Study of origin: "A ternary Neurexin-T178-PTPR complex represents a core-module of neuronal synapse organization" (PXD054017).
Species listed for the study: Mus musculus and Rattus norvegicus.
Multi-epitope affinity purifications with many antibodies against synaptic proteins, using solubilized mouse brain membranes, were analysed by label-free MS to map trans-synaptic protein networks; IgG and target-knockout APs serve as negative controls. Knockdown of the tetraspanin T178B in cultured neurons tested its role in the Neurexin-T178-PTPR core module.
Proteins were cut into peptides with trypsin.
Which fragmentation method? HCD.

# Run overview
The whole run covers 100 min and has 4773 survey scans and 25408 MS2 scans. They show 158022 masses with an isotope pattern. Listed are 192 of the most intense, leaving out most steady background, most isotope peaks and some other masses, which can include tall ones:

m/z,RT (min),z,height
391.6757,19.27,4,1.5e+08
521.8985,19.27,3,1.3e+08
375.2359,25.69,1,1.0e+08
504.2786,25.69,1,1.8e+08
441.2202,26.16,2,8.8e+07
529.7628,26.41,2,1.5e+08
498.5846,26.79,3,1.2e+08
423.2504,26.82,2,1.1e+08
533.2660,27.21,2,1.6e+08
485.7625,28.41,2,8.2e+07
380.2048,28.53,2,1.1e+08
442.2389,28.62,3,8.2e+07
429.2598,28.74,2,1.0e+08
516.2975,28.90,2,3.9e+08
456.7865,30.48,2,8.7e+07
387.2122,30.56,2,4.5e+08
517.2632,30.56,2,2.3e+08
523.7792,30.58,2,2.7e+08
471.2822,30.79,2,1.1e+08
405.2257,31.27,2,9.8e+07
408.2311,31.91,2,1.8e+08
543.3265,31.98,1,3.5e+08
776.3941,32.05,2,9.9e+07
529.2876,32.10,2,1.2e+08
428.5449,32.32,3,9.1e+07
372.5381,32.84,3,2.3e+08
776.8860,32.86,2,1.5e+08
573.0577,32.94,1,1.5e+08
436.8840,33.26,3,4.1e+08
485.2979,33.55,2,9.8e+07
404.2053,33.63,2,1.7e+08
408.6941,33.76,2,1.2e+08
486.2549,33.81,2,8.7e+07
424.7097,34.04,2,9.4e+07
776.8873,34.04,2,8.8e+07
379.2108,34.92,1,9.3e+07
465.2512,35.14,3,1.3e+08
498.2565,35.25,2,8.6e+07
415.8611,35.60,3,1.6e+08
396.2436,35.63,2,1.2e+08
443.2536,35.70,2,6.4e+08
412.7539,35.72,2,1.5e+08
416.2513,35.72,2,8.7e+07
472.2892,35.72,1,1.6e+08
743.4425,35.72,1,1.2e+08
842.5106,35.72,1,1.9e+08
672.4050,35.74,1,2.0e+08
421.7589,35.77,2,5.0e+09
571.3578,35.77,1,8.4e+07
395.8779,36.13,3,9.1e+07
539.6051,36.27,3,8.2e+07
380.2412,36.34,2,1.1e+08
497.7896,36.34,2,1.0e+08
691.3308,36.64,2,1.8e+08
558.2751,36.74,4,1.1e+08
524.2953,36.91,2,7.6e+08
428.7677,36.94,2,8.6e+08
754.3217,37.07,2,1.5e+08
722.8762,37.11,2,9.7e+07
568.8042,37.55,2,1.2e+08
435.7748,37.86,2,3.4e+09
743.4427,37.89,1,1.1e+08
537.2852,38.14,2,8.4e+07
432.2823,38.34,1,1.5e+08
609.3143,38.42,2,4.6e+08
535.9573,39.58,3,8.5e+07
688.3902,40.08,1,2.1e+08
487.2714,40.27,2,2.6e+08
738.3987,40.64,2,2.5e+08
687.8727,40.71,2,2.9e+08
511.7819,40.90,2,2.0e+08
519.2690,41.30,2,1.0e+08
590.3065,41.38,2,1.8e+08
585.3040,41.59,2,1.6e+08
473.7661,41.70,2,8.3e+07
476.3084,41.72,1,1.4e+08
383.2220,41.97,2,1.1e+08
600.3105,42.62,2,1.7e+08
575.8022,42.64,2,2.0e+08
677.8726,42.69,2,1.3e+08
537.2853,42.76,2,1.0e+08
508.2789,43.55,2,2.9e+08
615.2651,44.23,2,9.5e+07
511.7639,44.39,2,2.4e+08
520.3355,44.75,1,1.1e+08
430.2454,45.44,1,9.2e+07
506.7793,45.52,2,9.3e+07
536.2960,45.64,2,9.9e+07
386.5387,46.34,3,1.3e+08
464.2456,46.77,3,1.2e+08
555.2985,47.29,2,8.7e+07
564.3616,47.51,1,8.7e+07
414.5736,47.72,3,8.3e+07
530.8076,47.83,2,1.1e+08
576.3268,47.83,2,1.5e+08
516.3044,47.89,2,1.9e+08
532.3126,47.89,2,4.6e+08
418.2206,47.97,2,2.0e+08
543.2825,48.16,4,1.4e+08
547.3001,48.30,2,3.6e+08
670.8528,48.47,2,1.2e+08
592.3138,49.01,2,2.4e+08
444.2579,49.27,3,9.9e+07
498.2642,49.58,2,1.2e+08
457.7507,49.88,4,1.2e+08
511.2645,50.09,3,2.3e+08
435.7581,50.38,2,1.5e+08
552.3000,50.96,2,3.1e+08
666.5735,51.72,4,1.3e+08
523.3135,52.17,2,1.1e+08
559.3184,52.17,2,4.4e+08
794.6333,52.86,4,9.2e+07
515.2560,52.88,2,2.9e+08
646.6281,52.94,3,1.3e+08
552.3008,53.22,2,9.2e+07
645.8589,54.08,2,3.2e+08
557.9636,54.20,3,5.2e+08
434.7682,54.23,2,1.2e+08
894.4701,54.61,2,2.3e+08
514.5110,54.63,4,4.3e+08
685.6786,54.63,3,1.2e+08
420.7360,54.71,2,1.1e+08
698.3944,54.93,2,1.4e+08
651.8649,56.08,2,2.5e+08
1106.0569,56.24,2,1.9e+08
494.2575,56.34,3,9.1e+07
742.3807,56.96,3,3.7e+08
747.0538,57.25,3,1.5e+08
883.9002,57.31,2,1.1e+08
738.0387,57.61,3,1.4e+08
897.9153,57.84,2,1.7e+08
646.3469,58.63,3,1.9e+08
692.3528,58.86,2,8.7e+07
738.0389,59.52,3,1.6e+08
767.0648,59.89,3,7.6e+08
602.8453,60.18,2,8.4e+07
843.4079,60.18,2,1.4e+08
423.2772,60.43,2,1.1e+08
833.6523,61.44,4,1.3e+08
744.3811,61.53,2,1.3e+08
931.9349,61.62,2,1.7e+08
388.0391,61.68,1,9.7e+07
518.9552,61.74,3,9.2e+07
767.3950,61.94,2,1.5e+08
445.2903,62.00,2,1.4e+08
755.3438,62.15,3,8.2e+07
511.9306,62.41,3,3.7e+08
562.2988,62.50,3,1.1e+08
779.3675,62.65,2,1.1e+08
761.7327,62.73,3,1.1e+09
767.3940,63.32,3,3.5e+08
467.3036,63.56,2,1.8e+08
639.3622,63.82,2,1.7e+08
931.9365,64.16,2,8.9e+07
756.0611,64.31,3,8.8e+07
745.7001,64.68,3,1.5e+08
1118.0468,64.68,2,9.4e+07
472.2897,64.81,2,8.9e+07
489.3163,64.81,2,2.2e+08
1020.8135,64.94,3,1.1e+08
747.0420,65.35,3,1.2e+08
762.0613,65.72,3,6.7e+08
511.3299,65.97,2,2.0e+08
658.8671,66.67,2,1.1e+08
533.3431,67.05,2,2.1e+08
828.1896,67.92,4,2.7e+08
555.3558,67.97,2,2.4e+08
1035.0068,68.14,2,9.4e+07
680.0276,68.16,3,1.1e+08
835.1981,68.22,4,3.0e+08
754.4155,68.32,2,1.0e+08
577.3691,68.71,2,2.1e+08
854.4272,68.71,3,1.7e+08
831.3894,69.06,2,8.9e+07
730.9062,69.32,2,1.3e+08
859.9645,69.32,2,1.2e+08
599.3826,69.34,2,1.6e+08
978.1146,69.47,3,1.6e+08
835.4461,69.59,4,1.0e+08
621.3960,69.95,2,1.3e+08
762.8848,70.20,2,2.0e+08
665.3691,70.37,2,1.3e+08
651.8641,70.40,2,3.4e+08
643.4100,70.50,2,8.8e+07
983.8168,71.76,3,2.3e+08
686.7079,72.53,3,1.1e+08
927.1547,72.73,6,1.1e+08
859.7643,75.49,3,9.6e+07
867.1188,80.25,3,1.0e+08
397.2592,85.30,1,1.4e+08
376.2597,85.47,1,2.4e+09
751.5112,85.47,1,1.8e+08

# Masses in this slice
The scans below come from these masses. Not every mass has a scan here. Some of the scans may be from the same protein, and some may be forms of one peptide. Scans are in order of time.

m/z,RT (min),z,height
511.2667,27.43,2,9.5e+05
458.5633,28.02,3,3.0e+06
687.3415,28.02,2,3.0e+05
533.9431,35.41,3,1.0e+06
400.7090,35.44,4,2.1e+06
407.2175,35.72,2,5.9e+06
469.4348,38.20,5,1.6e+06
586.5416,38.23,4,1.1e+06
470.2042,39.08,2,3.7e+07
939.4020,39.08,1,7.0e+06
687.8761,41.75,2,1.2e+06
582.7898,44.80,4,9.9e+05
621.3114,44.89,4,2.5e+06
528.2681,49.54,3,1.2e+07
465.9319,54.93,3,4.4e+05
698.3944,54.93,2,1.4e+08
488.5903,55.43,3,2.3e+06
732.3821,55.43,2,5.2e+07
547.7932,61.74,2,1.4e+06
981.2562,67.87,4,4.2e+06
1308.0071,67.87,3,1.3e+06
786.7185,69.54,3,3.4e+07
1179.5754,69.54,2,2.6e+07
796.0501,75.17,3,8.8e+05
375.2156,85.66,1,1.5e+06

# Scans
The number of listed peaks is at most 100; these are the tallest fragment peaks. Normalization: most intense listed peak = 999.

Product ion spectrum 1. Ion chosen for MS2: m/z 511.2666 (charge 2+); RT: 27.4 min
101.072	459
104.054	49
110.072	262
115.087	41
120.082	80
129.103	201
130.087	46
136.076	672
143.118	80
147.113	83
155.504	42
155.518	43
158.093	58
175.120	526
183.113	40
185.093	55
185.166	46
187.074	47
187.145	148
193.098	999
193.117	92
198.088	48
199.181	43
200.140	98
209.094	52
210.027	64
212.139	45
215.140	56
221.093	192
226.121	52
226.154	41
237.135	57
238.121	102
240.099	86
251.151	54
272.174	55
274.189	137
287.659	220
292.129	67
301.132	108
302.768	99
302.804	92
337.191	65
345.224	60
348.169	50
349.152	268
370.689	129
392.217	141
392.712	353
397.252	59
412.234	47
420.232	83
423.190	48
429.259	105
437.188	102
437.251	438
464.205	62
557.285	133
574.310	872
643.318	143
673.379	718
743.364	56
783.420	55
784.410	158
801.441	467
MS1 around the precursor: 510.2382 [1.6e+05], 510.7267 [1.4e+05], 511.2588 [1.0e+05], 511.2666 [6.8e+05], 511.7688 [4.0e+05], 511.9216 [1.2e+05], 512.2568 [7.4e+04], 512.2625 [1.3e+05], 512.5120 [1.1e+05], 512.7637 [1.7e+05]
Assigned peaks: 175.12 is y1; 274.19 is y2; 437.25 is y3; 574.31 is y4; 287.66 is y4^2; 673.38 is y5; 337.19 is y5^2; 801.44 is y6; 221.09 is b2; 349.15 is b3; 158.09 is y1-NH3; 420.23 is y3-NH3; 557.29 is y4-NH3; 784.41 is y6-NH3; 392.71 is y6-NH3^2; 193.10 is a2; 237.14 is int(VH); 292.13 is int(YQ); 301.13 is int(HY); 101.07 is immonium Q; 110.07 is immonium H; 136.08 is immonium Y
Rank 1: GYQVHYVR [secure]
From: Receptor-type tyrosine-protein phosphatase S (Ptprs, Q64605, Rattus norvegicus)

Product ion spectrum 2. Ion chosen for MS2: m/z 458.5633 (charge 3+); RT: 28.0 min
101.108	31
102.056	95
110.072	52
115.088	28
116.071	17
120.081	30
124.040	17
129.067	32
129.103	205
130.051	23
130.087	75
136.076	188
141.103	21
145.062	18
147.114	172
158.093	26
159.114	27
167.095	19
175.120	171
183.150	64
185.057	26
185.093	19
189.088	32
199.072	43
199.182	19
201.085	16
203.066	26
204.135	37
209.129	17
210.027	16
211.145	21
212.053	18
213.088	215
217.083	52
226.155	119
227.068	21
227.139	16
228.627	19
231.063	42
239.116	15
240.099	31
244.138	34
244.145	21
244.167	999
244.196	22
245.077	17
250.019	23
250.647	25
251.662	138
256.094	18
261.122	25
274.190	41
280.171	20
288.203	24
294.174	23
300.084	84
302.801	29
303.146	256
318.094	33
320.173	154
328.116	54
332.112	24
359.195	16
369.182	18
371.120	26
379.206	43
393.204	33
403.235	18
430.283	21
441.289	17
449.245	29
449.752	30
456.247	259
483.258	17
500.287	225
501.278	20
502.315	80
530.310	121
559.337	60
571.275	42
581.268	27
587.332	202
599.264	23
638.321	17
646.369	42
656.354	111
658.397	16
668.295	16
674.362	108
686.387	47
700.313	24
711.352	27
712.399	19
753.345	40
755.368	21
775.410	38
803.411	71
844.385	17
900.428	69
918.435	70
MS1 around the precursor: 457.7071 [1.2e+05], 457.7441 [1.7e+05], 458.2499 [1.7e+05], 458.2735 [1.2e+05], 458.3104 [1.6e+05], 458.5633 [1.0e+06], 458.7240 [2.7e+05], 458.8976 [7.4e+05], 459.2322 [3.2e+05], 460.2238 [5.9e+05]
Assigned peaks: 147.11 is y1; 244.17 is y2; 359.20 is y3; 456.25 is y4; 228.63 is y4^2; 571.28 is y5; 700.31 is y6; 320.17 is b2; 530.31 is b4; 587.33 is b5; 294.17 is b5^2; 674.36 is b6; 803.41 is b7; 918.44 is b8; 129.10 is y1-H2O; 130.09 is y1-NH3; 226.16 is y2-H2O; 227.14 is y2-NH3; 303.15 is b2-NH3; 656.35 is b6-H2O; 393.20 is b7-H2O^2; 900.43 is b8-H2O; 502.32 is a4; 559.34 is a5; 646.37 is a6; 775.41 is a7; 145.06 is int(GS); 183.15 is int(PL-CO); 185.09 is int(DP-CO); 189.09 is int(SE-CO); 199.07 is int(SE-H2O); 211.15 is int(PL); 213.09 is int(DP); 217.08 is int(SE); 227.07 is int(ED-H2O); 245.08 is int(ED); 328.12 is int(DPD); 332.11 is int(SED); 101.11 is immonium K; 102.06 is immonium E; 136.08 is immonium Y
Rank 1: YRPLGSEDPDPK [secure]
From: Receptor-type tyrosine-protein phosphatase S (Ptprs, Q64605, Rattus norvegicus)

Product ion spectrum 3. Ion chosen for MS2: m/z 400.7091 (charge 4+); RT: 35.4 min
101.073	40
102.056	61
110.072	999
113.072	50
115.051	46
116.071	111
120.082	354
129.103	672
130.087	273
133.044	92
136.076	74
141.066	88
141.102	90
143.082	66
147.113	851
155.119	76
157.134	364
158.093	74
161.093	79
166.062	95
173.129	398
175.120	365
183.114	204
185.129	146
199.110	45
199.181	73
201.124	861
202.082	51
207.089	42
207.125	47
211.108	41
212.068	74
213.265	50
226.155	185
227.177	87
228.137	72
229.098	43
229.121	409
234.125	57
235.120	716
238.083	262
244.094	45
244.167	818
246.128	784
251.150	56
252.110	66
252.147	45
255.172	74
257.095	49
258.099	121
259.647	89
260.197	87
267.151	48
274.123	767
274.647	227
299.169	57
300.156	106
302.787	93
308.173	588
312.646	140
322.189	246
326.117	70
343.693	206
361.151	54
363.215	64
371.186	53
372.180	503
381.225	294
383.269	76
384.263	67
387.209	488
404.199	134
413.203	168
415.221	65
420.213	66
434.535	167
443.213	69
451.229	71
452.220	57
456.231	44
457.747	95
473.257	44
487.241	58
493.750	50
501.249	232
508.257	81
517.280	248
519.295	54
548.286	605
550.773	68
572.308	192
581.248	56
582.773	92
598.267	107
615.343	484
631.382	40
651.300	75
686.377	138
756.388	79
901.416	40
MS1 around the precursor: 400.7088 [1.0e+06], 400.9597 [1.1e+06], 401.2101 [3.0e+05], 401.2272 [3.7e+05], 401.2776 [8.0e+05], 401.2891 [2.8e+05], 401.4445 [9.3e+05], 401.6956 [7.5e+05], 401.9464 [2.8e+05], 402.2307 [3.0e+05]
Assigned peaks: 147.11 is y1; 244.17 is y2; 381.23 is y3; 259.65 is y4^2; 615.34 is y5; 308.17 is y5^2; 686.38 is y6; 343.69 is y6^2; 457.75 is y8^2; 274.12 is b2; 387.21 is b3; 501.25 is b4; 129.10 is y1-H2O; 130.09 is y1-NH3; 226.16 is y2-H2O; 363.22 is y3-H2O; 598.27 is b5-NH3; 133.04 is a1; 246.13 is a2; 473.26 is a4; 300.16 is int(ADL); 372.18 is int(PHH); 110.07 is immonium H
Rank 1: C[Carbamidomethyl]LLNNADLAPHHPK [secure]
From: Receptor-type tyrosine-protein phosphatase S (Ptprs, Q64605, Rattus norvegicus)

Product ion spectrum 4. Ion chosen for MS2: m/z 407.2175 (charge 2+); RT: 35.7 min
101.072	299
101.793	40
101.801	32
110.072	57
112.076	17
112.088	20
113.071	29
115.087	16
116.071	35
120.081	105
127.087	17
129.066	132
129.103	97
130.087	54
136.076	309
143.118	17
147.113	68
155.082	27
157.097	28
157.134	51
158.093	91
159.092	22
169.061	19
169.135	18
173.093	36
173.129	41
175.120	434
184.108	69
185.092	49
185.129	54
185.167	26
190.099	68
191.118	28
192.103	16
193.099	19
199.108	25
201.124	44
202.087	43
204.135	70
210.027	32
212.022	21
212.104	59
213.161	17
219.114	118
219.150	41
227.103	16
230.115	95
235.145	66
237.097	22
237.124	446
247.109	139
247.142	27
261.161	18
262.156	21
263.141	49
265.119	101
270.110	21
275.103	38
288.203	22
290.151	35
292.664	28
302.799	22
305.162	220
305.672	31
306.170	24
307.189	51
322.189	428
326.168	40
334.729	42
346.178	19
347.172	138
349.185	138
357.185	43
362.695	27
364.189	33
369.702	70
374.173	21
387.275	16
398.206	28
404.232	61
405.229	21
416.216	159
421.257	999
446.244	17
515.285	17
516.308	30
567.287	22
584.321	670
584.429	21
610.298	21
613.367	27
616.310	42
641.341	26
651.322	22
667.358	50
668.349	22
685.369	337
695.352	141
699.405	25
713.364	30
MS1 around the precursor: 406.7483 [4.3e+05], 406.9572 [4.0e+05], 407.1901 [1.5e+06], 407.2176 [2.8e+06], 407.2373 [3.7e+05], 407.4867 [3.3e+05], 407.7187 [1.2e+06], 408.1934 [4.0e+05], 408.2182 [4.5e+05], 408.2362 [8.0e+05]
Assigned peaks: 175.12 is y1; 322.19 is y2; 421.26 is y3; 584.32 is y4; 292.66 is y4^2; 685.37 is y5; 129.07 is b2; 230.12 is b3; 158.09 is y1-NH3; 305.16 is y2-NH3; 404.23 is y3-NH3; 667.36 is y5-H2O; 668.35 is y5-NH3; 369.70 is y6-H2O^2; 212.10 is b3-H2O; 101.07 is a2; 155.08 is int(AT-H2O); 173.09 is int(AT); 235.15 is int(YV-CO); 237.12 is int(TY-CO); 247.11 is int(TY-H2O); 263.14 is int(YV); 265.12 is int(TY); 346.18 is int(TYV-H2O); 364.19 is int(TYV); 112.09 is immonium R-NH3; 120.08 is immonium F; 136.08 is immonium Y
Rank 1: GATYVFR [secure]
From: Receptor-type tyrosine-protein phosphatase S (Ptprs, Q64605, Rattus norvegicus) (or a close relative)

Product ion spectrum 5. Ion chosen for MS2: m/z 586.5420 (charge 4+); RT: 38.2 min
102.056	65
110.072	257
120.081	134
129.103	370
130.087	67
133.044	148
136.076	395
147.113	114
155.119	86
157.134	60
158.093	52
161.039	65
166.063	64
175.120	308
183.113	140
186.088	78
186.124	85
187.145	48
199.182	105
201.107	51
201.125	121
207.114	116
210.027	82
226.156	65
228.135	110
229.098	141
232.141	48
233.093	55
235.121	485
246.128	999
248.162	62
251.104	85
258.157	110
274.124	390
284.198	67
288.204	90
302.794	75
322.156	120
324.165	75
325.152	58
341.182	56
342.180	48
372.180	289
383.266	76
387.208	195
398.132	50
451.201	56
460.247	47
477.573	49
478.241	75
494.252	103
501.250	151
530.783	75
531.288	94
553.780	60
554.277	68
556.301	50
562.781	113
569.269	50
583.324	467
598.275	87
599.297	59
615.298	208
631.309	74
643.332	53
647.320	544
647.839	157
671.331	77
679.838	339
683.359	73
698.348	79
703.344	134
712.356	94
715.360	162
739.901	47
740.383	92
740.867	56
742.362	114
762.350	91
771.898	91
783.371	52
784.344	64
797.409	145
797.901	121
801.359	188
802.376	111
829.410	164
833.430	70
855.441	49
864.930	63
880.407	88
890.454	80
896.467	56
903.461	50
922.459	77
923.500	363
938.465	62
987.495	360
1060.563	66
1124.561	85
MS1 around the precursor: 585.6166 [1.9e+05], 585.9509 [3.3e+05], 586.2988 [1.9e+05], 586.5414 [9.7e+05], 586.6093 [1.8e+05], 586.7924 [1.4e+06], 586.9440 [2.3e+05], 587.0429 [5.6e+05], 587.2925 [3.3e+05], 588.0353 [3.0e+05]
Compared with scan 3, this peptide measures about 743.33 Da heavier. The peaks in common include that scan's b2, b3 and b4. Shifted by that mass, divided by the ion's charge: that scan's y1 to 890.45 (y7 here), y2 to 987.50 (y8 here), y3 to 1124.56 (y9 here), y4^2 to 631.31 (y10^2 here), y5^2 to 679.84 (y11^2 here).
Assigned peaks: 175.12 is y1; 322.16 is y2; 451.20 is y3; 647.32 is y5; 324.17 is y5^2; 762.35 is y6; 890.45 is y7; 987.50 is y8; 494.25 is y8^2; 1124.56 is y9; 562.78 is y9^2; 631.31 is y10^2; 679.84 is y11^2; 715.36 is y12^2; 771.90 is y13^2; 829.41 is y14^2; 864.93 is y15^2; 274.12 is b2; 387.21 is b3; 501.25 is b4; 615.30 is b5; 801.36 is b7; 158.09 is y1-NH3; 258.16 is y2-CH4SO; 583.32 is y5-CH4SO; 698.35 is y6-CH4SO; 923.50 is y8-CH4SO; 1060.56 is y9-CH4SO; 530.78 is y9-CH4SO^2; 553.78 is y9-H2O^2; 554.28 is y9-NH3^2; 647.84 is y11-CH4SO^2; 671.33 is y11-NH3^2; 683.36 is y12-CH4SO^2; 739.90 is y13-CH4SO^2; 797.41 is y14-CH4SO^2; 598.28 is b5-NH3; 784.34 is b7-NH3; 938.47 is b17-NH3^2; 133.04 is a1; 246.13 is a2; 186.09 is int(NA); 226.16 is int(PK); 228.14 is int(LN); 235.12 is int(PH); 341.18 is int(PKD); 342.18 is int(LNN); 372.18 is int(PHH); 478.24 is int(HPKD); 712.36 is int(PHHPKD); 102.06 is immonium E; 110.07 is immonium H; 531.29 is y9-CH4SO^2+i
Rank 1: C[Carbamidomethyl]LLNNADLAPHHPKDPVEM[Oxidation]R [secure]
From: Receptor-type tyrosine-protein phosphatase S (Ptprs, Q64605, Rattus norvegicus)

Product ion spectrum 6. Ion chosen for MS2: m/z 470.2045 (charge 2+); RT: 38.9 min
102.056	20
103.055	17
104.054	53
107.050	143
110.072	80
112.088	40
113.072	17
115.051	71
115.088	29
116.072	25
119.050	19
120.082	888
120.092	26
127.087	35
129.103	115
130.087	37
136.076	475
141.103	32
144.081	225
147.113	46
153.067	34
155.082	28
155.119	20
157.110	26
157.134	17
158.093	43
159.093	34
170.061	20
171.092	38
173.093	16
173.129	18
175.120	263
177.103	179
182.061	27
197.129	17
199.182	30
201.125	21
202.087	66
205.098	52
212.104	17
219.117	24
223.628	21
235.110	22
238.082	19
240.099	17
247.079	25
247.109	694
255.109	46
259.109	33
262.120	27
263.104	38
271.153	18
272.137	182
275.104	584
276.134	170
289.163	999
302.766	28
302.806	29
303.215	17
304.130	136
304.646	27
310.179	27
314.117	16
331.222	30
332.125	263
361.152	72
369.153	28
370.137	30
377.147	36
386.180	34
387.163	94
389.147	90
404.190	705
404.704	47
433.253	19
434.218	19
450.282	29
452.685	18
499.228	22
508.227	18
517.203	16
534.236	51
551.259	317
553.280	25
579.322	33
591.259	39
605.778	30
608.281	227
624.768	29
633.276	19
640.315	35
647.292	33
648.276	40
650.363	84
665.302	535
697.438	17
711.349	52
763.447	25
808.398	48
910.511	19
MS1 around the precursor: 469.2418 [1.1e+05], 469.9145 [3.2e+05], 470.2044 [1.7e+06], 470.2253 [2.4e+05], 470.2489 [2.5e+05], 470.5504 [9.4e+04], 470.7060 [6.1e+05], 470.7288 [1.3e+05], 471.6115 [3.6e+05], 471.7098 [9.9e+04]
Assigned peaks: 175.12 is y1; 289.16 is y2; 404.19 is y3; 551.26 is y4; 276.13 is y4^2; 608.28 is y5; 304.65 is y5^2; 665.30 is y6; 275.10 is b2; 332.13 is b3; 389.15 is b4; 157.11 is y1-H2O; 158.09 is y1-NH3; 271.15 is y2-H2O; 272.14 is y2-NH3; 386.18 is y3-H2O; 387.16 is y3-NH3; 534.24 is y4-NH3; 591.26 is y5-NH3; 647.29 is y6-H2O; 648.28 is y6-NH3; 314.12 is b3-H2O; 247.11 is a2; 304.13 is a3; 361.15 is a4; 115.05 is int(GG); 177.10 is int(GF-CO); 205.10 is int(GF); 235.11 is int(FD-CO); 262.12 is int(GGF); 263.10 is int(FD); 377.15 is int(FDN); 112.09 is immonium R-NH3; 120.08 is immonium F; 136.08 is immonium Y
Rank 1: [Gln->pyro-Glu]-QYGGFDNR [secure]
From: Receptor-type tyrosine-protein phosphatase S (Ptprs, Q64605, Rattus norvegicus)

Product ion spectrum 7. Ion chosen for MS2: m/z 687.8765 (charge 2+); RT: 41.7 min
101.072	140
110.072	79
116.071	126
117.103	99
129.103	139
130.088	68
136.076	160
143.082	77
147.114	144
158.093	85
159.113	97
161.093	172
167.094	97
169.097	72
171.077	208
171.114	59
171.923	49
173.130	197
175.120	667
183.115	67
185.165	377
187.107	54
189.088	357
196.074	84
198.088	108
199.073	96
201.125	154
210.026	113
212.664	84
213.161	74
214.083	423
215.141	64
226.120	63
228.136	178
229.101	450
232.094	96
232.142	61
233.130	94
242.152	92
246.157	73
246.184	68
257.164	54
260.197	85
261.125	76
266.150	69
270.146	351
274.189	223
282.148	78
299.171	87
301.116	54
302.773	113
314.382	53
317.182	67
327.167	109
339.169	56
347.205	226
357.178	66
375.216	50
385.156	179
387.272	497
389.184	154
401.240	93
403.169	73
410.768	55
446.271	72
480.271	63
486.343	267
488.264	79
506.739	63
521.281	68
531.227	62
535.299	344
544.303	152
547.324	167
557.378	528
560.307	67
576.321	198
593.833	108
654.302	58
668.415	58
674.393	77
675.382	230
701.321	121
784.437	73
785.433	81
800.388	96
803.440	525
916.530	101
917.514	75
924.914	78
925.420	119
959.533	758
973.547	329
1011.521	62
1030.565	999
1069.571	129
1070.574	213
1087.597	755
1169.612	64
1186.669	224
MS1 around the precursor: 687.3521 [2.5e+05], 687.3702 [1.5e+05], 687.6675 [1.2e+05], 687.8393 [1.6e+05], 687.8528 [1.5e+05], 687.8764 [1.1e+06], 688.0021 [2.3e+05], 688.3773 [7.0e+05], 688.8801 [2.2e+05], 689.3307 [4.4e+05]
Assigned peaks: 175.12 is y1; 246.16 is y2; 347.21 is y3; 446.27 is y4; 547.32 is y5; 675.38 is y6; 803.44 is y7; 916.53 is y8; 973.55 is y9; 1030.57 is y10; 232.09 is b3; 158.09 is y1-NH3; 785.43 is y7-H2O; 214.08 is b3-H2O; 327.17 is b4-H2O; 1011.52 is b11-NH3; 228.14 is int(LGG); 299.17 is int(GLQ); 101.07 is immonium Q
Rank 1: GSSLGGLQQTVTAR [secure]
From: Receptor-type tyrosine-protein phosphatase S (Ptprs, Q64605, Rattus norvegicus)

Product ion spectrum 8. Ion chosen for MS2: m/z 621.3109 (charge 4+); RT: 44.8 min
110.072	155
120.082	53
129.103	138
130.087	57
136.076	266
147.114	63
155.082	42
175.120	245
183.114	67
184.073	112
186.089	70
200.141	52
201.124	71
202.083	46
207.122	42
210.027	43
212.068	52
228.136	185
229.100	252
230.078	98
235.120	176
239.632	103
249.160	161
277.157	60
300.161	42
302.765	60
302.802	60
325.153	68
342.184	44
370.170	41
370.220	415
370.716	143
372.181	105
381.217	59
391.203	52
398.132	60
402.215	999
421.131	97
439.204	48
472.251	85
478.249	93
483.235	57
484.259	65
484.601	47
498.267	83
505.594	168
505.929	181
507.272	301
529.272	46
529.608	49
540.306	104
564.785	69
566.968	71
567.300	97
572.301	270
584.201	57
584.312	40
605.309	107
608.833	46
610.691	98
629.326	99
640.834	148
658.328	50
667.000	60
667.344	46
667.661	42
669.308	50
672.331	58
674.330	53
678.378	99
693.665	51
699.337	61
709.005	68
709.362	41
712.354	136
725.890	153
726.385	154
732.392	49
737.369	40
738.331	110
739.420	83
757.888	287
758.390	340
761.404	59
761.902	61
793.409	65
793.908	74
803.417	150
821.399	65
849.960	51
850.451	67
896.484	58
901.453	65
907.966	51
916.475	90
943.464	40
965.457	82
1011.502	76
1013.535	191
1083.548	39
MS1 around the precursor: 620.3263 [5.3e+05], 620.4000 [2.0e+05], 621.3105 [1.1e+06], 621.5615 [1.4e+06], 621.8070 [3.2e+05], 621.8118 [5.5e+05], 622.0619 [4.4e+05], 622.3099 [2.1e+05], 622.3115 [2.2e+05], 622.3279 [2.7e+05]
Assigned peaks: 175.12 is y1; 478.25 is y3; 239.63 is y3^2; 803.42 is y6; 402.22 is y6^2; 572.30 is y9^2; 640.83 is y10^2; 709.36 is y11^2; 757.89 is y12^2; 505.59 is y12^3; 793.41 is y13^2; 529.27 is y13^3; 849.96 is y14^2; 566.97 is y14^3; 605.31 is y15^3; 699.34 is y18^3; 669.31 is b6; 739.42 is y6-CH4SO; 540.31 is y9-CH4SO^2; 608.83 is y10-CH4SO^2; 725.89 is y12-CH4SO^2; 761.40 is y13-CH4SO^2; 483.24 is b4-H2O; 325.15 is int(LNN[Ammonia-loss]); 372.18 is int(PHH); 398.13 is int(NN[Ammonia-loss]AD); 712.35 is int(PHHPKD); 110.07 is immonium H; 505.93 is y12^3+i; 529.61 is y13^3+i; 567.30 is y14^3+i; 726.39 is y12-CH4SO^2+i; 758.39 is y12^2+i; 761.90 is y13-CH4SO^2+i; 793.91 is y13^2+i
Rank 1: C[Carbamidomethyl]LLNN[Ammonia-loss]ADLAPHHPKDPVEM[Oxidation]RR [outside chance] / C[Carbamidomethyl]LLN[Ammonia-loss]NADLAPHHPKDPVEM[Oxidation]RR [outside chance]
The doubt is over which residue is modified.
From: Receptor-type tyrosine-protein phosphatase S (Ptprs, Q64605, Rattus norvegicus), if the peptide is right

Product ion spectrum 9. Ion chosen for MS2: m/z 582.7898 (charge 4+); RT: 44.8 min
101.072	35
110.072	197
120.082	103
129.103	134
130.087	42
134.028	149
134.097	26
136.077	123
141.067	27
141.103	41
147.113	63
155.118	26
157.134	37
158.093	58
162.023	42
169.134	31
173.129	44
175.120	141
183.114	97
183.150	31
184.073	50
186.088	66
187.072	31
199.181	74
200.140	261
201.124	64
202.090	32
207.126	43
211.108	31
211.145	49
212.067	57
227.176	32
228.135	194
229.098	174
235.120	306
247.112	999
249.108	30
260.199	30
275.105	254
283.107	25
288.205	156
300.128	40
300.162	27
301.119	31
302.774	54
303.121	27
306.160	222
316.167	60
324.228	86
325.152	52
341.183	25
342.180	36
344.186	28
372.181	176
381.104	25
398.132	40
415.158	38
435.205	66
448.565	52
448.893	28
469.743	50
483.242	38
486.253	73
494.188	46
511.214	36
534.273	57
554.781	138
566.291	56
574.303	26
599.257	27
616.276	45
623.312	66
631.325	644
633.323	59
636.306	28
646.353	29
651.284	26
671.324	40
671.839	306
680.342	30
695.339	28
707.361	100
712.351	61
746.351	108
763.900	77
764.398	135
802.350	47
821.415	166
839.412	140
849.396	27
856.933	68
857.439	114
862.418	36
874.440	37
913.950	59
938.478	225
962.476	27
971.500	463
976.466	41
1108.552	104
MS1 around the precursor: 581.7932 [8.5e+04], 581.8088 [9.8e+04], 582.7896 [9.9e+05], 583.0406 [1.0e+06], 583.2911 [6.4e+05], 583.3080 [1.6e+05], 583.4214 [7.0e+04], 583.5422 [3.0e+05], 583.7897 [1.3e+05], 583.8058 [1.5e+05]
Assigned peaks: 175.12 is y1; 306.16 is y2; 435.21 is y3; 534.27 is y4; 631.33 is y5; 316.17 is y5^2; 746.35 is y6; 874.44 is y7; 971.50 is y8; 486.25 is y8^2; 1108.55 is y9; 554.78 is y9^2; 623.31 is y10^2; 671.84 is y11^2; 707.36 is y12^2; 763.90 is y13^2; 821.42 is y14^2; 856.93 is y15^2; 913.95 is y16^2; 616.28 is b5; 802.35 is b7; 849.40 is b15^2; 158.09 is y1-NH3; 962.48 is y17-H2O^2; 599.26 is b5-NH3; 938.48 is b17-H2O^2; 341.18 is int(PKD); 372.18 is int(PHH); 712.35 is int(PHHPKD); 110.07 is immonium H; 764.40 is y13^2+i; 857.44 is y15^2+i
Rank 1: C[Carbamidomethyl]LLN[Deamidated]NADLAPHHPKDPVEMR [uncertain] / C[Carbamidomethyl]LLNN[Deamidated]ADLAPHHPKDPVEMR [outside chance]
The doubt is over which residue is modified.
From: Receptor-type tyrosine-protein phosphatase S (Ptprs, Q64605, Rattus norvegicus), if the peptide is right

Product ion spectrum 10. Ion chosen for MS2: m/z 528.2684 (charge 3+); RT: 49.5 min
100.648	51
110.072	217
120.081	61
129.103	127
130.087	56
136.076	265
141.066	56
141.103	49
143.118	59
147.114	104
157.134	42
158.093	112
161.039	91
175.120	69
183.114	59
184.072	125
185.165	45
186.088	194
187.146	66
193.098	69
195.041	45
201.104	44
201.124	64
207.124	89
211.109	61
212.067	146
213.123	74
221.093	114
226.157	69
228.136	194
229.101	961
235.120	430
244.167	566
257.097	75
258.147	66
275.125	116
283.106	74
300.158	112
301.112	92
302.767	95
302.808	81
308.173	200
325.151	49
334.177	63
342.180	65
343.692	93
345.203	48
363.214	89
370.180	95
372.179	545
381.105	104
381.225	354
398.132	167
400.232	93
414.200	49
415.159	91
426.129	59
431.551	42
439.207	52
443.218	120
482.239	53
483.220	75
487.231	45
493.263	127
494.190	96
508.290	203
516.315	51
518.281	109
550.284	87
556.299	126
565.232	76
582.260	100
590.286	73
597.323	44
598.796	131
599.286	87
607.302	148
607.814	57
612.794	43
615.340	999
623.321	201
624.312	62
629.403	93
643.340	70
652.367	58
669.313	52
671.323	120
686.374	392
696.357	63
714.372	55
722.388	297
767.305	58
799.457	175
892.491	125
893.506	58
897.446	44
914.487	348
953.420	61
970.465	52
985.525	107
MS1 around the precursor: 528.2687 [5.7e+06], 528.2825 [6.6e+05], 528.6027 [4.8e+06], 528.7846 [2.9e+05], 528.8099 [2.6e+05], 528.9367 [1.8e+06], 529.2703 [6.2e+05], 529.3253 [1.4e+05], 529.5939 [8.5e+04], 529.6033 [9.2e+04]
Compared with scan 3, this peptide measures about 17.02 Da lighter. The peaks in common include scan 3's y1, y2, y3, y5, y5^2, y6 and y6^2. Moved by the same mass: scan 3's b2 to 257.10, b3 to 370.18.
Assigned peaks: 147.11 is y1; 244.17 is y2; 381.23 is y3; 518.28 is y4; 615.34 is y5; 308.17 is y5^2; 686.37 is y6; 343.69 is y6^2; 799.46 is y7; 400.23 is y7^2; 914.49 is y8; 985.53 is y9; 493.26 is y9^2; 550.28 is y10^2; 607.30 is y11^2; 257.10 is b2; 370.18 is b3; 669.31 is b6; 129.10 is y1-H2O; 130.09 is y1-NH3; 226.16 is y2-H2O; 363.21 is y3-H2O; 897.45 is y8-NH3; 598.80 is y11-NH3^2; 767.31 is b7-NH3; 229.10 is a2; 342.18 is a3; 158.09 is int(NA-CO); 186.09 is int(NA); 207.12 is int(PH-CO); 228.14 is int(LN); 235.12 is int(PH); 275.13 is int(HH); 300.16 is int(ADL); 301.11 is int(NAD); 372.18 is int(PHH); 414.20 is int(NADL); 415.16 is int(NNAD); 443.22 is int(APHH); 110.07 is immonium H
Rank 1: C[Pyro-carbamidomethyl]LLNNADLAPHHPK [favoured]
From: Receptor-type tyrosine-protein phosphatase S (Ptprs, Q64605, Rattus norvegicus), if the peptide is right

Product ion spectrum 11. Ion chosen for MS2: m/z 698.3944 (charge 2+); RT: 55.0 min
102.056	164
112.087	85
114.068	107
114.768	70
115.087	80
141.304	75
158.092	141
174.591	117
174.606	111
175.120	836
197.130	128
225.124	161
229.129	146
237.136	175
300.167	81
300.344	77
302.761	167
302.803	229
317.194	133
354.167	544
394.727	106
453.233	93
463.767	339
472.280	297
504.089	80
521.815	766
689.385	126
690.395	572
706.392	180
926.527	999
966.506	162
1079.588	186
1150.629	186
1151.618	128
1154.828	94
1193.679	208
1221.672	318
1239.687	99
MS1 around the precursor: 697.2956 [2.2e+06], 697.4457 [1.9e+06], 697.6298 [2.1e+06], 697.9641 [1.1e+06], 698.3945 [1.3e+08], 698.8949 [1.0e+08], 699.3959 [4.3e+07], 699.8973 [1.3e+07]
Assigned peaks: 175.12 is y1; 317.19 is y3; 690.40 is y6; 472.28 is y8^2; 521.82 is y9^2; 225.12 is b2; 354.17 is b3; 453.23 is b4; 706.39 is b6; 966.51 is b8; 1079.59 is b9; 1150.63 is b10; 1221.67 is b11; 158.09 is y1-NH3; 229.13 is y2-NH3; 300.17 is y3-NH3; 926.53 is y8-NH3; 463.77 is y8-NH3^2; 197.13 is a2; 1193.68 is a11; 689.39 is parent-H2O^2; 102.06 is immonium E; 112.09 is immonium R-NH3
Rank 1: [Gln->pyro-Glu]-QLEVPRPYIAAR [secure]
From: Receptor-type tyrosine-protein phosphatase S (Ptprs, Q64605, Rattus norvegicus)

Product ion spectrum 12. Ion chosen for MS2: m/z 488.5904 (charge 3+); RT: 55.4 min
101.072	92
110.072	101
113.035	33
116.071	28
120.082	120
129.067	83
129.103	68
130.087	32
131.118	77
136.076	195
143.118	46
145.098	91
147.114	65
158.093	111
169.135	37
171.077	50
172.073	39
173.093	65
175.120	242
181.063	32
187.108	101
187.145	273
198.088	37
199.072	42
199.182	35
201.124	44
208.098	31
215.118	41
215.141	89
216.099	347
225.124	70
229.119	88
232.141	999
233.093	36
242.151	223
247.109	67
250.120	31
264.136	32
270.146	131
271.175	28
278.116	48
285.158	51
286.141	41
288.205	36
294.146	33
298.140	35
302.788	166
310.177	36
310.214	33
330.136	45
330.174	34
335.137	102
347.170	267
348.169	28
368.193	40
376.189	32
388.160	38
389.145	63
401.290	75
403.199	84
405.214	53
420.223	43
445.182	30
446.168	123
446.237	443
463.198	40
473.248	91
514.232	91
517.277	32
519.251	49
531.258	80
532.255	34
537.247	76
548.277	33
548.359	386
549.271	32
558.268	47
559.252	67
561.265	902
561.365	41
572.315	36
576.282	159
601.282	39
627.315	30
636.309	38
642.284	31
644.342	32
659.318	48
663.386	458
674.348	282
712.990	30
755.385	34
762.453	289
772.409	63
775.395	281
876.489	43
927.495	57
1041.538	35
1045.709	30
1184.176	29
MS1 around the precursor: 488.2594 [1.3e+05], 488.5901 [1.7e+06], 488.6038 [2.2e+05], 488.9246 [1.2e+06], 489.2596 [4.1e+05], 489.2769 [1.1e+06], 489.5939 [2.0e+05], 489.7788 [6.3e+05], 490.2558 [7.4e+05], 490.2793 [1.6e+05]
Assigned peaks: 175.12 is y1; 232.14 is y2; 347.17 is y3; 446.24 is y4; 561.27 is y5; 674.35 is y6; 775.40 is y7; 473.25 is y9^2; 242.15 is b2; 405.21 is b3; 519.25 is b4; 576.28 is b5; 158.09 is y1-NH3; 927.50 is y9-H2O; 1041.54 is y10-H2O; 225.12 is b2-NH3; 558.27 is b5-H2O; 559.25 is b5-NH3; 772.41 is b7-H2O; 172.07 is int(NG); 187.15 is int(LT-CO); 201.12 is int(LD-CO); 215.14 is int(LT); 229.12 is int(LD); 250.12 is int(YN-CO); 278.12 is int(YN); 285.16 is int(NGL); 335.14 is int(YNG); 463.20 is int(QYNG); 101.07 is immonium Q; 136.08 is immonium Y
Rank 1: IQYNGLTLDVDGR [secure]
From: Receptor-type tyrosine-protein phosphatase S (Ptprs, Q64605, Rattus norvegicus)
Looks chimeric with: TNVDFLLR [z=2] - 216.10 is b2; 288.21 is y2; 401.29 is y3; 548.36 is y4; 663.39 is y5; 762.45 is y6

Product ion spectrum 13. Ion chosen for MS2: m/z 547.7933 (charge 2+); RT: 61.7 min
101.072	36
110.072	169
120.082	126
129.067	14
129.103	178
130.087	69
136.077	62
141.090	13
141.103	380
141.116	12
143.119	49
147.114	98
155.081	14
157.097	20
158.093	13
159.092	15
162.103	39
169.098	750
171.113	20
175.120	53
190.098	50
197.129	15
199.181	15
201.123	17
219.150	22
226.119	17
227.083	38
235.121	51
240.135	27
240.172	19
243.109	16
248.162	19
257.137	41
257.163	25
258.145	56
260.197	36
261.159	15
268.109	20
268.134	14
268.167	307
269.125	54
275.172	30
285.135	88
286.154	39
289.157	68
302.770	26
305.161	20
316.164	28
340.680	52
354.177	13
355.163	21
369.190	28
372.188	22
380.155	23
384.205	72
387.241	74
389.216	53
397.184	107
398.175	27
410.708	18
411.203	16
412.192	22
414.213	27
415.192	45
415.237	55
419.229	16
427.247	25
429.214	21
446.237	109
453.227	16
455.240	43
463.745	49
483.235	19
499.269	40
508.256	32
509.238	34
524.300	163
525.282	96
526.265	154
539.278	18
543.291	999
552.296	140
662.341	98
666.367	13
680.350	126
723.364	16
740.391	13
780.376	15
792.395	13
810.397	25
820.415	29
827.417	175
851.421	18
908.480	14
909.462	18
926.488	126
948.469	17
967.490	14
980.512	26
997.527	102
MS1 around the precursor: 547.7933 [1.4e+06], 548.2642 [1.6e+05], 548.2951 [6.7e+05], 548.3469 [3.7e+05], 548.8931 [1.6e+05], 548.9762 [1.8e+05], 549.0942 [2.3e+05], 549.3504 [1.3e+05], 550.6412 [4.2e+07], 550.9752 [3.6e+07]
Assigned peaks: 147.11 is y1; 275.17 is y2; 389.22 is y3; 446.24 is y4; 543.29 is y5; 680.35 is y6; 340.68 is y6^2; 827.42 is y7; 414.21 is y7^2; 926.49 is y8; 463.75 is y8^2; 997.53 is y9; 499.27 is y9^2; 169.10 is b2; 268.17 is b3; 415.24 is b4; 552.30 is b5; 820.42 is b8; 410.71 is b8^2; 948.47 is b9; 129.10 is y1-H2O; 130.09 is y1-NH3; 257.16 is y2-H2O; 258.15 is y2-NH3; 372.19 is y3-NH3; 429.21 is y4-NH3; 526.27 is y5-NH3; 810.40 is y7-NH3; 909.46 is y8-NH3; 141.10 is a2; 240.17 is a3; 387.24 is a4; 524.30 is a5; 539.28 is parent-NH3^2; 143.12 is int(AV-CO); 155.08 is int(PG); 171.11 is int(AV); 235.12 is int(HP); 243.11 is int(NQ); 269.13 is int(PGN); 285.14 is int(FH); 384.21 is int(VFH); 397.18 is int(PGNQ); 455.24 is int(AVFH); 101.07 is immonium Q; 110.07 is immonium H; 120.08 is immonium F
Rank 1: PAVFHPGNQK [secure]
From: Receptor-type tyrosine-protein phosphatase S (Ptprs, Q64605, Rattus norvegicus)

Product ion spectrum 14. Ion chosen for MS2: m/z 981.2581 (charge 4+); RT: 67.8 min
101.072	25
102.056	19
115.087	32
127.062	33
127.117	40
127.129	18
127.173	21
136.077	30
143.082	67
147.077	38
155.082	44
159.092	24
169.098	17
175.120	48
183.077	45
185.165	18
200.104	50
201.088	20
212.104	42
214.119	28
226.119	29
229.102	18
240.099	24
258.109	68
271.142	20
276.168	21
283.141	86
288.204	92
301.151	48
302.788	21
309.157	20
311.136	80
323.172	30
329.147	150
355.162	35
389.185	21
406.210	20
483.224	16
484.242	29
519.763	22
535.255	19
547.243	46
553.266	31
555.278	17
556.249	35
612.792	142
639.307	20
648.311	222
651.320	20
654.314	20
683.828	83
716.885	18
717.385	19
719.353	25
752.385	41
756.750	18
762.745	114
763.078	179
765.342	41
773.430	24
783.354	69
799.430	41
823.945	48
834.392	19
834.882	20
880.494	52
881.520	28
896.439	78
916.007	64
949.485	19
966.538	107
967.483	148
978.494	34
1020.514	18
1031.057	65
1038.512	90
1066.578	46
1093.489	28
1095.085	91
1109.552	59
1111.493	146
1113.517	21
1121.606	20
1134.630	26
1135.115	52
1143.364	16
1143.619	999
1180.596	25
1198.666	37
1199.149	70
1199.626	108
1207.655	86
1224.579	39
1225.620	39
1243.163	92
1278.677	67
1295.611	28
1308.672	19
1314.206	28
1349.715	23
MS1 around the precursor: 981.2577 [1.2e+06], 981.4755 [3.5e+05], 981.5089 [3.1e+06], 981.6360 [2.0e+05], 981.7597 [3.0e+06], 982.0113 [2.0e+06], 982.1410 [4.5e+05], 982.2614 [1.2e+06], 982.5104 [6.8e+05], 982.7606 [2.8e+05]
Assigned peaks: 175.12 is y1; 288.20 is y2; 978.49 is y8; 716.89 is y12^2; 773.43 is y13^2; 823.95 is y14^2; 880.49 is y15^2; 916.01 is y16^2; 966.54 is y17^2; 1031.06 is y18^2; 1066.58 is y19^2; 1095.09 is y20^2; 1143.62 is y21^2; 762.75 is y21^3; 1207.66 is y22^2; 1243.16 is y23^2; 1278.68 is y24^2; 1314.21 is y25^2; 1349.72 is y26^2; 201.09 is b2; 258.11 is b3; 329.15 is b4; 483.22 is b6; 651.32 is b8; 1111.49 is b12; 1224.58 is b13; 1295.61 is b14; 1135.12 is y21-NH3^2; 183.08 is b2-H2O; 240.10 is b3-H2O; 311.14 is b4-H2O; 1093.49 is b12-H2O; 102.06 is a1; 301.15 is a4; 115.09 is int(AA-CO); 143.08 is int(AA); 155.08 is int(PG); 169.10 is int(AP); 200.10 is int(AQ); 214.12 is int(AAA); 226.12 is int(QP); 271.14 is int(AAQ); 283.14 is int(QPG); 323.17 is int(APGP); 355.16 is int(PGAE); 553.27 is int(PGPATE); 101.07 is immonium Q; 136.08 is immonium Y; 717.39 is y12^2+i; 763.08 is y21^3+i
Rank 1: EAGAPGPATETELAAAAQPGAETALTLQGLRPETAYELR [secure]
From: Receptor-type tyrosine-protein phosphatase S (Ptprs, Q64605, Rattus norvegicus)

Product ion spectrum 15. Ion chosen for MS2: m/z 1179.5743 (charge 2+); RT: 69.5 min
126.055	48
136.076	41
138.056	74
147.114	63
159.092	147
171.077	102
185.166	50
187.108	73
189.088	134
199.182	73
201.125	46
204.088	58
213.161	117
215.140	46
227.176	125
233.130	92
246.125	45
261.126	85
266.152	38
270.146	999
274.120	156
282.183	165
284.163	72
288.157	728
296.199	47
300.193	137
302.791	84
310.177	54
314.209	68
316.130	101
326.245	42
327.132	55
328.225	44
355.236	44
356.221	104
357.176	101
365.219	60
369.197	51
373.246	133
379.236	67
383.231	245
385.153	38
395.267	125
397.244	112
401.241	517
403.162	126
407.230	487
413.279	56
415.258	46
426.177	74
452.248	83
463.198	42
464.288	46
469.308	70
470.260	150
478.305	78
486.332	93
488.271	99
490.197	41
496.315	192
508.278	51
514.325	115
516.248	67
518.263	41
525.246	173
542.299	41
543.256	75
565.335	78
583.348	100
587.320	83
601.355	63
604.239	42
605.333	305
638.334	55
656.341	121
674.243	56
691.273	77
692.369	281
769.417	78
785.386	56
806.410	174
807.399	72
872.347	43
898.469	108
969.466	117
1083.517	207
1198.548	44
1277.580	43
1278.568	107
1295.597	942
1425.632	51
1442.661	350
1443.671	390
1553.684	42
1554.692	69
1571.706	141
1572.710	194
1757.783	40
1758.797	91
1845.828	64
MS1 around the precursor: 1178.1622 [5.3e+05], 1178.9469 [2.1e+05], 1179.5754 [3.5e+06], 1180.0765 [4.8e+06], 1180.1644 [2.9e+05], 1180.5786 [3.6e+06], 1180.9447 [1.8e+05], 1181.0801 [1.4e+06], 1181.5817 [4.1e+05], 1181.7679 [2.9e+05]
Assigned peaks: 147.11 is y1; 310.18 is y2; 407.23 is y3; 508.28 is y4; 605.33 is y5; 692.37 is y6; 806.41 is y7; 969.47 is y8; 1083.52 is y9; 1198.55 is y10; 1295.60 is y11; 1442.66 is y12; 1571.71 is y13; 1757.78 is y14; 189.09 is b2; 288.16 is b3; 401.24 is b4; 514.33 is b5; 601.36 is b6; 587.32 is y5-H2O; 1277.58 is y11-H2O; 1278.57 is y11-NH3; 1425.63 is y12-NH3; 1553.68 is y13-H2O; 1554.69 is y13-NH3; 171.08 is b2-H2O; 270.15 is b3-H2O; 383.23 is b4-H2O; 496.32 is b5-H2O; 583.35 is b6-H2O; 769.42 is b7-H2O; 898.47 is b8-H2O; 373.25 is a4; 486.33 is a5; 185.17 is int(VL-CO); 187.11 is int(SV); 199.18 is int(LL-CO); 201.13 is int(LS); 213.16 is int(VL); 227.18 is int(LL); 233.13 is int(PY-CO); 246.13 is int(SW-CO); 261.13 is int(PY); 274.12 is int(SW); 282.18 is int(SVL-H2O); 296.20 is int(LLS-H2O); 300.19 is int(SVL); 314.21 is int(LLS); 316.13 is int(WE); 326.25 is int(VLL); 327.13 is int(PDN); 385.15 is int(SWE-H2O); 403.16 is int(SWE); 413.28 is int(SVLL); 463.20 is int(WEF); 490.20 is int(PDNY); 516.25 is int(LSWE); 604.24 is int(PDNYN); 691.27 is int(PDNYNS); 136.08 is immonium Y; 159.09 is immonium W; 1443.67 is y12+i; 1572.71 is y13+i
Rank 1: TSVLLSWEFPDNYNSPTPYK [secure]
From: Receptor-type tyrosine-protein phosphatase S (Ptprs, Q64605, Rattus norvegicus)

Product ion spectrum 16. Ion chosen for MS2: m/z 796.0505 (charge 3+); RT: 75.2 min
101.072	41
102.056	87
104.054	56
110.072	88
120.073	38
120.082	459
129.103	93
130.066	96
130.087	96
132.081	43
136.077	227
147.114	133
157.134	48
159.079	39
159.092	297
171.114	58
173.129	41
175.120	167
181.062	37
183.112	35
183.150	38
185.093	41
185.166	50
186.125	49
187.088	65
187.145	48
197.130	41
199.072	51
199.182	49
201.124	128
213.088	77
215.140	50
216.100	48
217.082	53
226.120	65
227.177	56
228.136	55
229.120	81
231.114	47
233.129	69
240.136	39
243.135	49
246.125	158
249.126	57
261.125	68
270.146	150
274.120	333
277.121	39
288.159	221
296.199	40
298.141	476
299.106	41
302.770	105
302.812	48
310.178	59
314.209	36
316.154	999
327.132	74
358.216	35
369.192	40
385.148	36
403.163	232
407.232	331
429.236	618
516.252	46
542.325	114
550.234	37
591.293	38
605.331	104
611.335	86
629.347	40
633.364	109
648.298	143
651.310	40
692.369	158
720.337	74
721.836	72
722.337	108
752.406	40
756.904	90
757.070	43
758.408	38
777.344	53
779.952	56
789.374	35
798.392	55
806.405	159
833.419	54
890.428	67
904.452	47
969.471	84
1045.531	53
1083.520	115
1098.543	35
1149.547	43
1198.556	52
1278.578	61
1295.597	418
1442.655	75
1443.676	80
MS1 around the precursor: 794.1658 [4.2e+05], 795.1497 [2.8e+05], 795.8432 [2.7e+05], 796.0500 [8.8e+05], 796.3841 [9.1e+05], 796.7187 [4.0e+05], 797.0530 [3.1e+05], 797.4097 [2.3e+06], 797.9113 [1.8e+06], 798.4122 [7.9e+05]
Against scan 15, this peptide measures about 28.00 Da heavier. Recurring here: scan 15's y5, y6, y7, y8, y9, y10, y11 and y12. Moved by the same mass: scan 15's b2 to 217.08, b3 to 316.15, b4 to 429.24, b5 to 542.33, b6 to 629.35.
Assigned peaks: 147.11 is y1; 310.18 is y2; 407.23 is y3; 605.33 is y5; 692.37 is y6; 806.41 is y7; 969.47 is y8; 1083.52 is y9; 1198.56 is y10; 1295.60 is y11; 648.30 is y11^2; 1442.66 is y12; 721.84 is y12^2; 217.08 is b2; 316.15 is b3; 429.24 is b4; 542.33 is b5; 629.35 is b6; 129.10 is y1-H2O; 130.09 is y1-NH3; 246.13 is y4-NH3^2; 789.37 is y7-NH3; 1278.58 is y11-NH3; 777.34 is y13-H2O^2; 199.07 is b2-H2O; 298.14 is b3-H2O; 611.34 is b6-H2O; 102.06 is a1; 288.16 is a3; 173.13 is int(LS-CO); 183.11 is int(LS-H2O); 185.09 is int(SP); 199.18 is int(LL-CO); 201.12 is int(LS); 213.09 is int(PD); 227.18 is int(LL); 233.13 is int(PY-CO); 249.13 is int(EF-CO); 261.13 is int(PY); 274.12 is int(SW); 277.12 is int(EF); 296.20 is int(LLS-H2O); 314.21 is int(LLS); 327.13 is int(PDN); 403.16 is int(SWE); 550.23 is int(SWEF); 120.08 is immonium F; 136.08 is immonium Y; 159.09 is immonium W; 722.34 is y12^2+i
Rank 1: [Formyl]-TSVLLSWEFPDNYNSPTPYK [probable]
From: Receptor-type tyrosine-protein phosphatase S (Ptprs, Q64605, Rattus norvegicus)

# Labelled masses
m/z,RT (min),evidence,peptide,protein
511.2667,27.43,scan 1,GYQVHYVR,Ptprs
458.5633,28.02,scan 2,YRPLGSEDPDPK,Ptprs
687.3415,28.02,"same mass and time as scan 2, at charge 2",YRPLGSEDPDPK,Ptprs
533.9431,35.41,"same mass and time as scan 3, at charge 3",C[Carbamidomethyl]LLNNADLAPHHPK,Ptprs
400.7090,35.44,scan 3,C[Carbamidomethyl]LLNNADLAPHHPK,Ptprs
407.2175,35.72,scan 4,GATYVFR,Ptprs (or a close relative)
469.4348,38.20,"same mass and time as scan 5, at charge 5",C[Carbamidomethyl]LLNNADLAPHHPKDPVEM[Oxidation]R,Ptprs
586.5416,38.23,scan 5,C[Carbamidomethyl]LLNNADLAPHHPKDPVEM[Oxidation]R,Ptprs
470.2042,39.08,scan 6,[Gln->pyro-Glu]-QYGGFDNR,Ptprs
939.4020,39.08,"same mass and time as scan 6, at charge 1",[Gln->pyro-Glu]-QYGGFDNR,Ptprs
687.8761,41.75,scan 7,GSSLGGLQQTVTAR,Ptprs
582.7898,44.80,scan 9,C[Carbamidomethyl]LLN[Deamidated]NADLAPHHPKDPVEMR (only a guess),"Ptprs, if the peptide is right"
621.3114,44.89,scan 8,C[Carbamidomethyl]LLNN[Ammonia-loss]ADLAPHHPKDPVEM[Oxidation]RR (only a guess),"Ptprs, if the peptide is right"
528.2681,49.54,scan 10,C[Pyro-carbamidomethyl]LLNNADLAPHHPK (uncertain),"Ptprs, if the peptide is right"
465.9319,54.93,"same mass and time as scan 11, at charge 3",[Gln->pyro-Glu]-QLEVPRPYIAAR,Ptprs
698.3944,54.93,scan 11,[Gln->pyro-Glu]-QLEVPRPYIAAR,Ptprs
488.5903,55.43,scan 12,IQYNGLTLDVDGR,Ptprs
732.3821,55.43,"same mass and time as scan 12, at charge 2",IQYNGLTLDVDGR,Ptprs
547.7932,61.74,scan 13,PAVFHPGNQK,Ptprs
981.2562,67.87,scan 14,EAGAPGPATETELAAAAQPGAETALTLQGLRPETAYELR,Ptprs
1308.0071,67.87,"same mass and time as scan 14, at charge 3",EAGAPGPATETELAAAAQPGAETALTLQGLRPETAYELR,Ptprs
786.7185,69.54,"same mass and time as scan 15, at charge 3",TSVLLSWEFPDNYNSPTPYK,Ptprs
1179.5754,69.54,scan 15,TSVLLSWEFPDNYNSPTPYK,Ptprs
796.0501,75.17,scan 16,[Formyl]-TSVLLSWEFPDNYNSPTPYK,Ptprs
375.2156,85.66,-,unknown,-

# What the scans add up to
- Scans 1, 2, 3, 4, 5, 6, 7, 11, 12, 13, 14, 15 and 16: 12 peptides of Receptor-type tyrosine-protein phosphatase S (Ptprs, Q64605, Rattus norvegicus). These scans cover residues 645-656, 742-749, 874-880, 947-985, 1023-1055, 1078-1091, 1176-1187, 1192-1209 and 1298-1317 of its 1907 residues. 1 of the peptides could also come from a close relative. Scans 8, 9 and 10 may belong here too.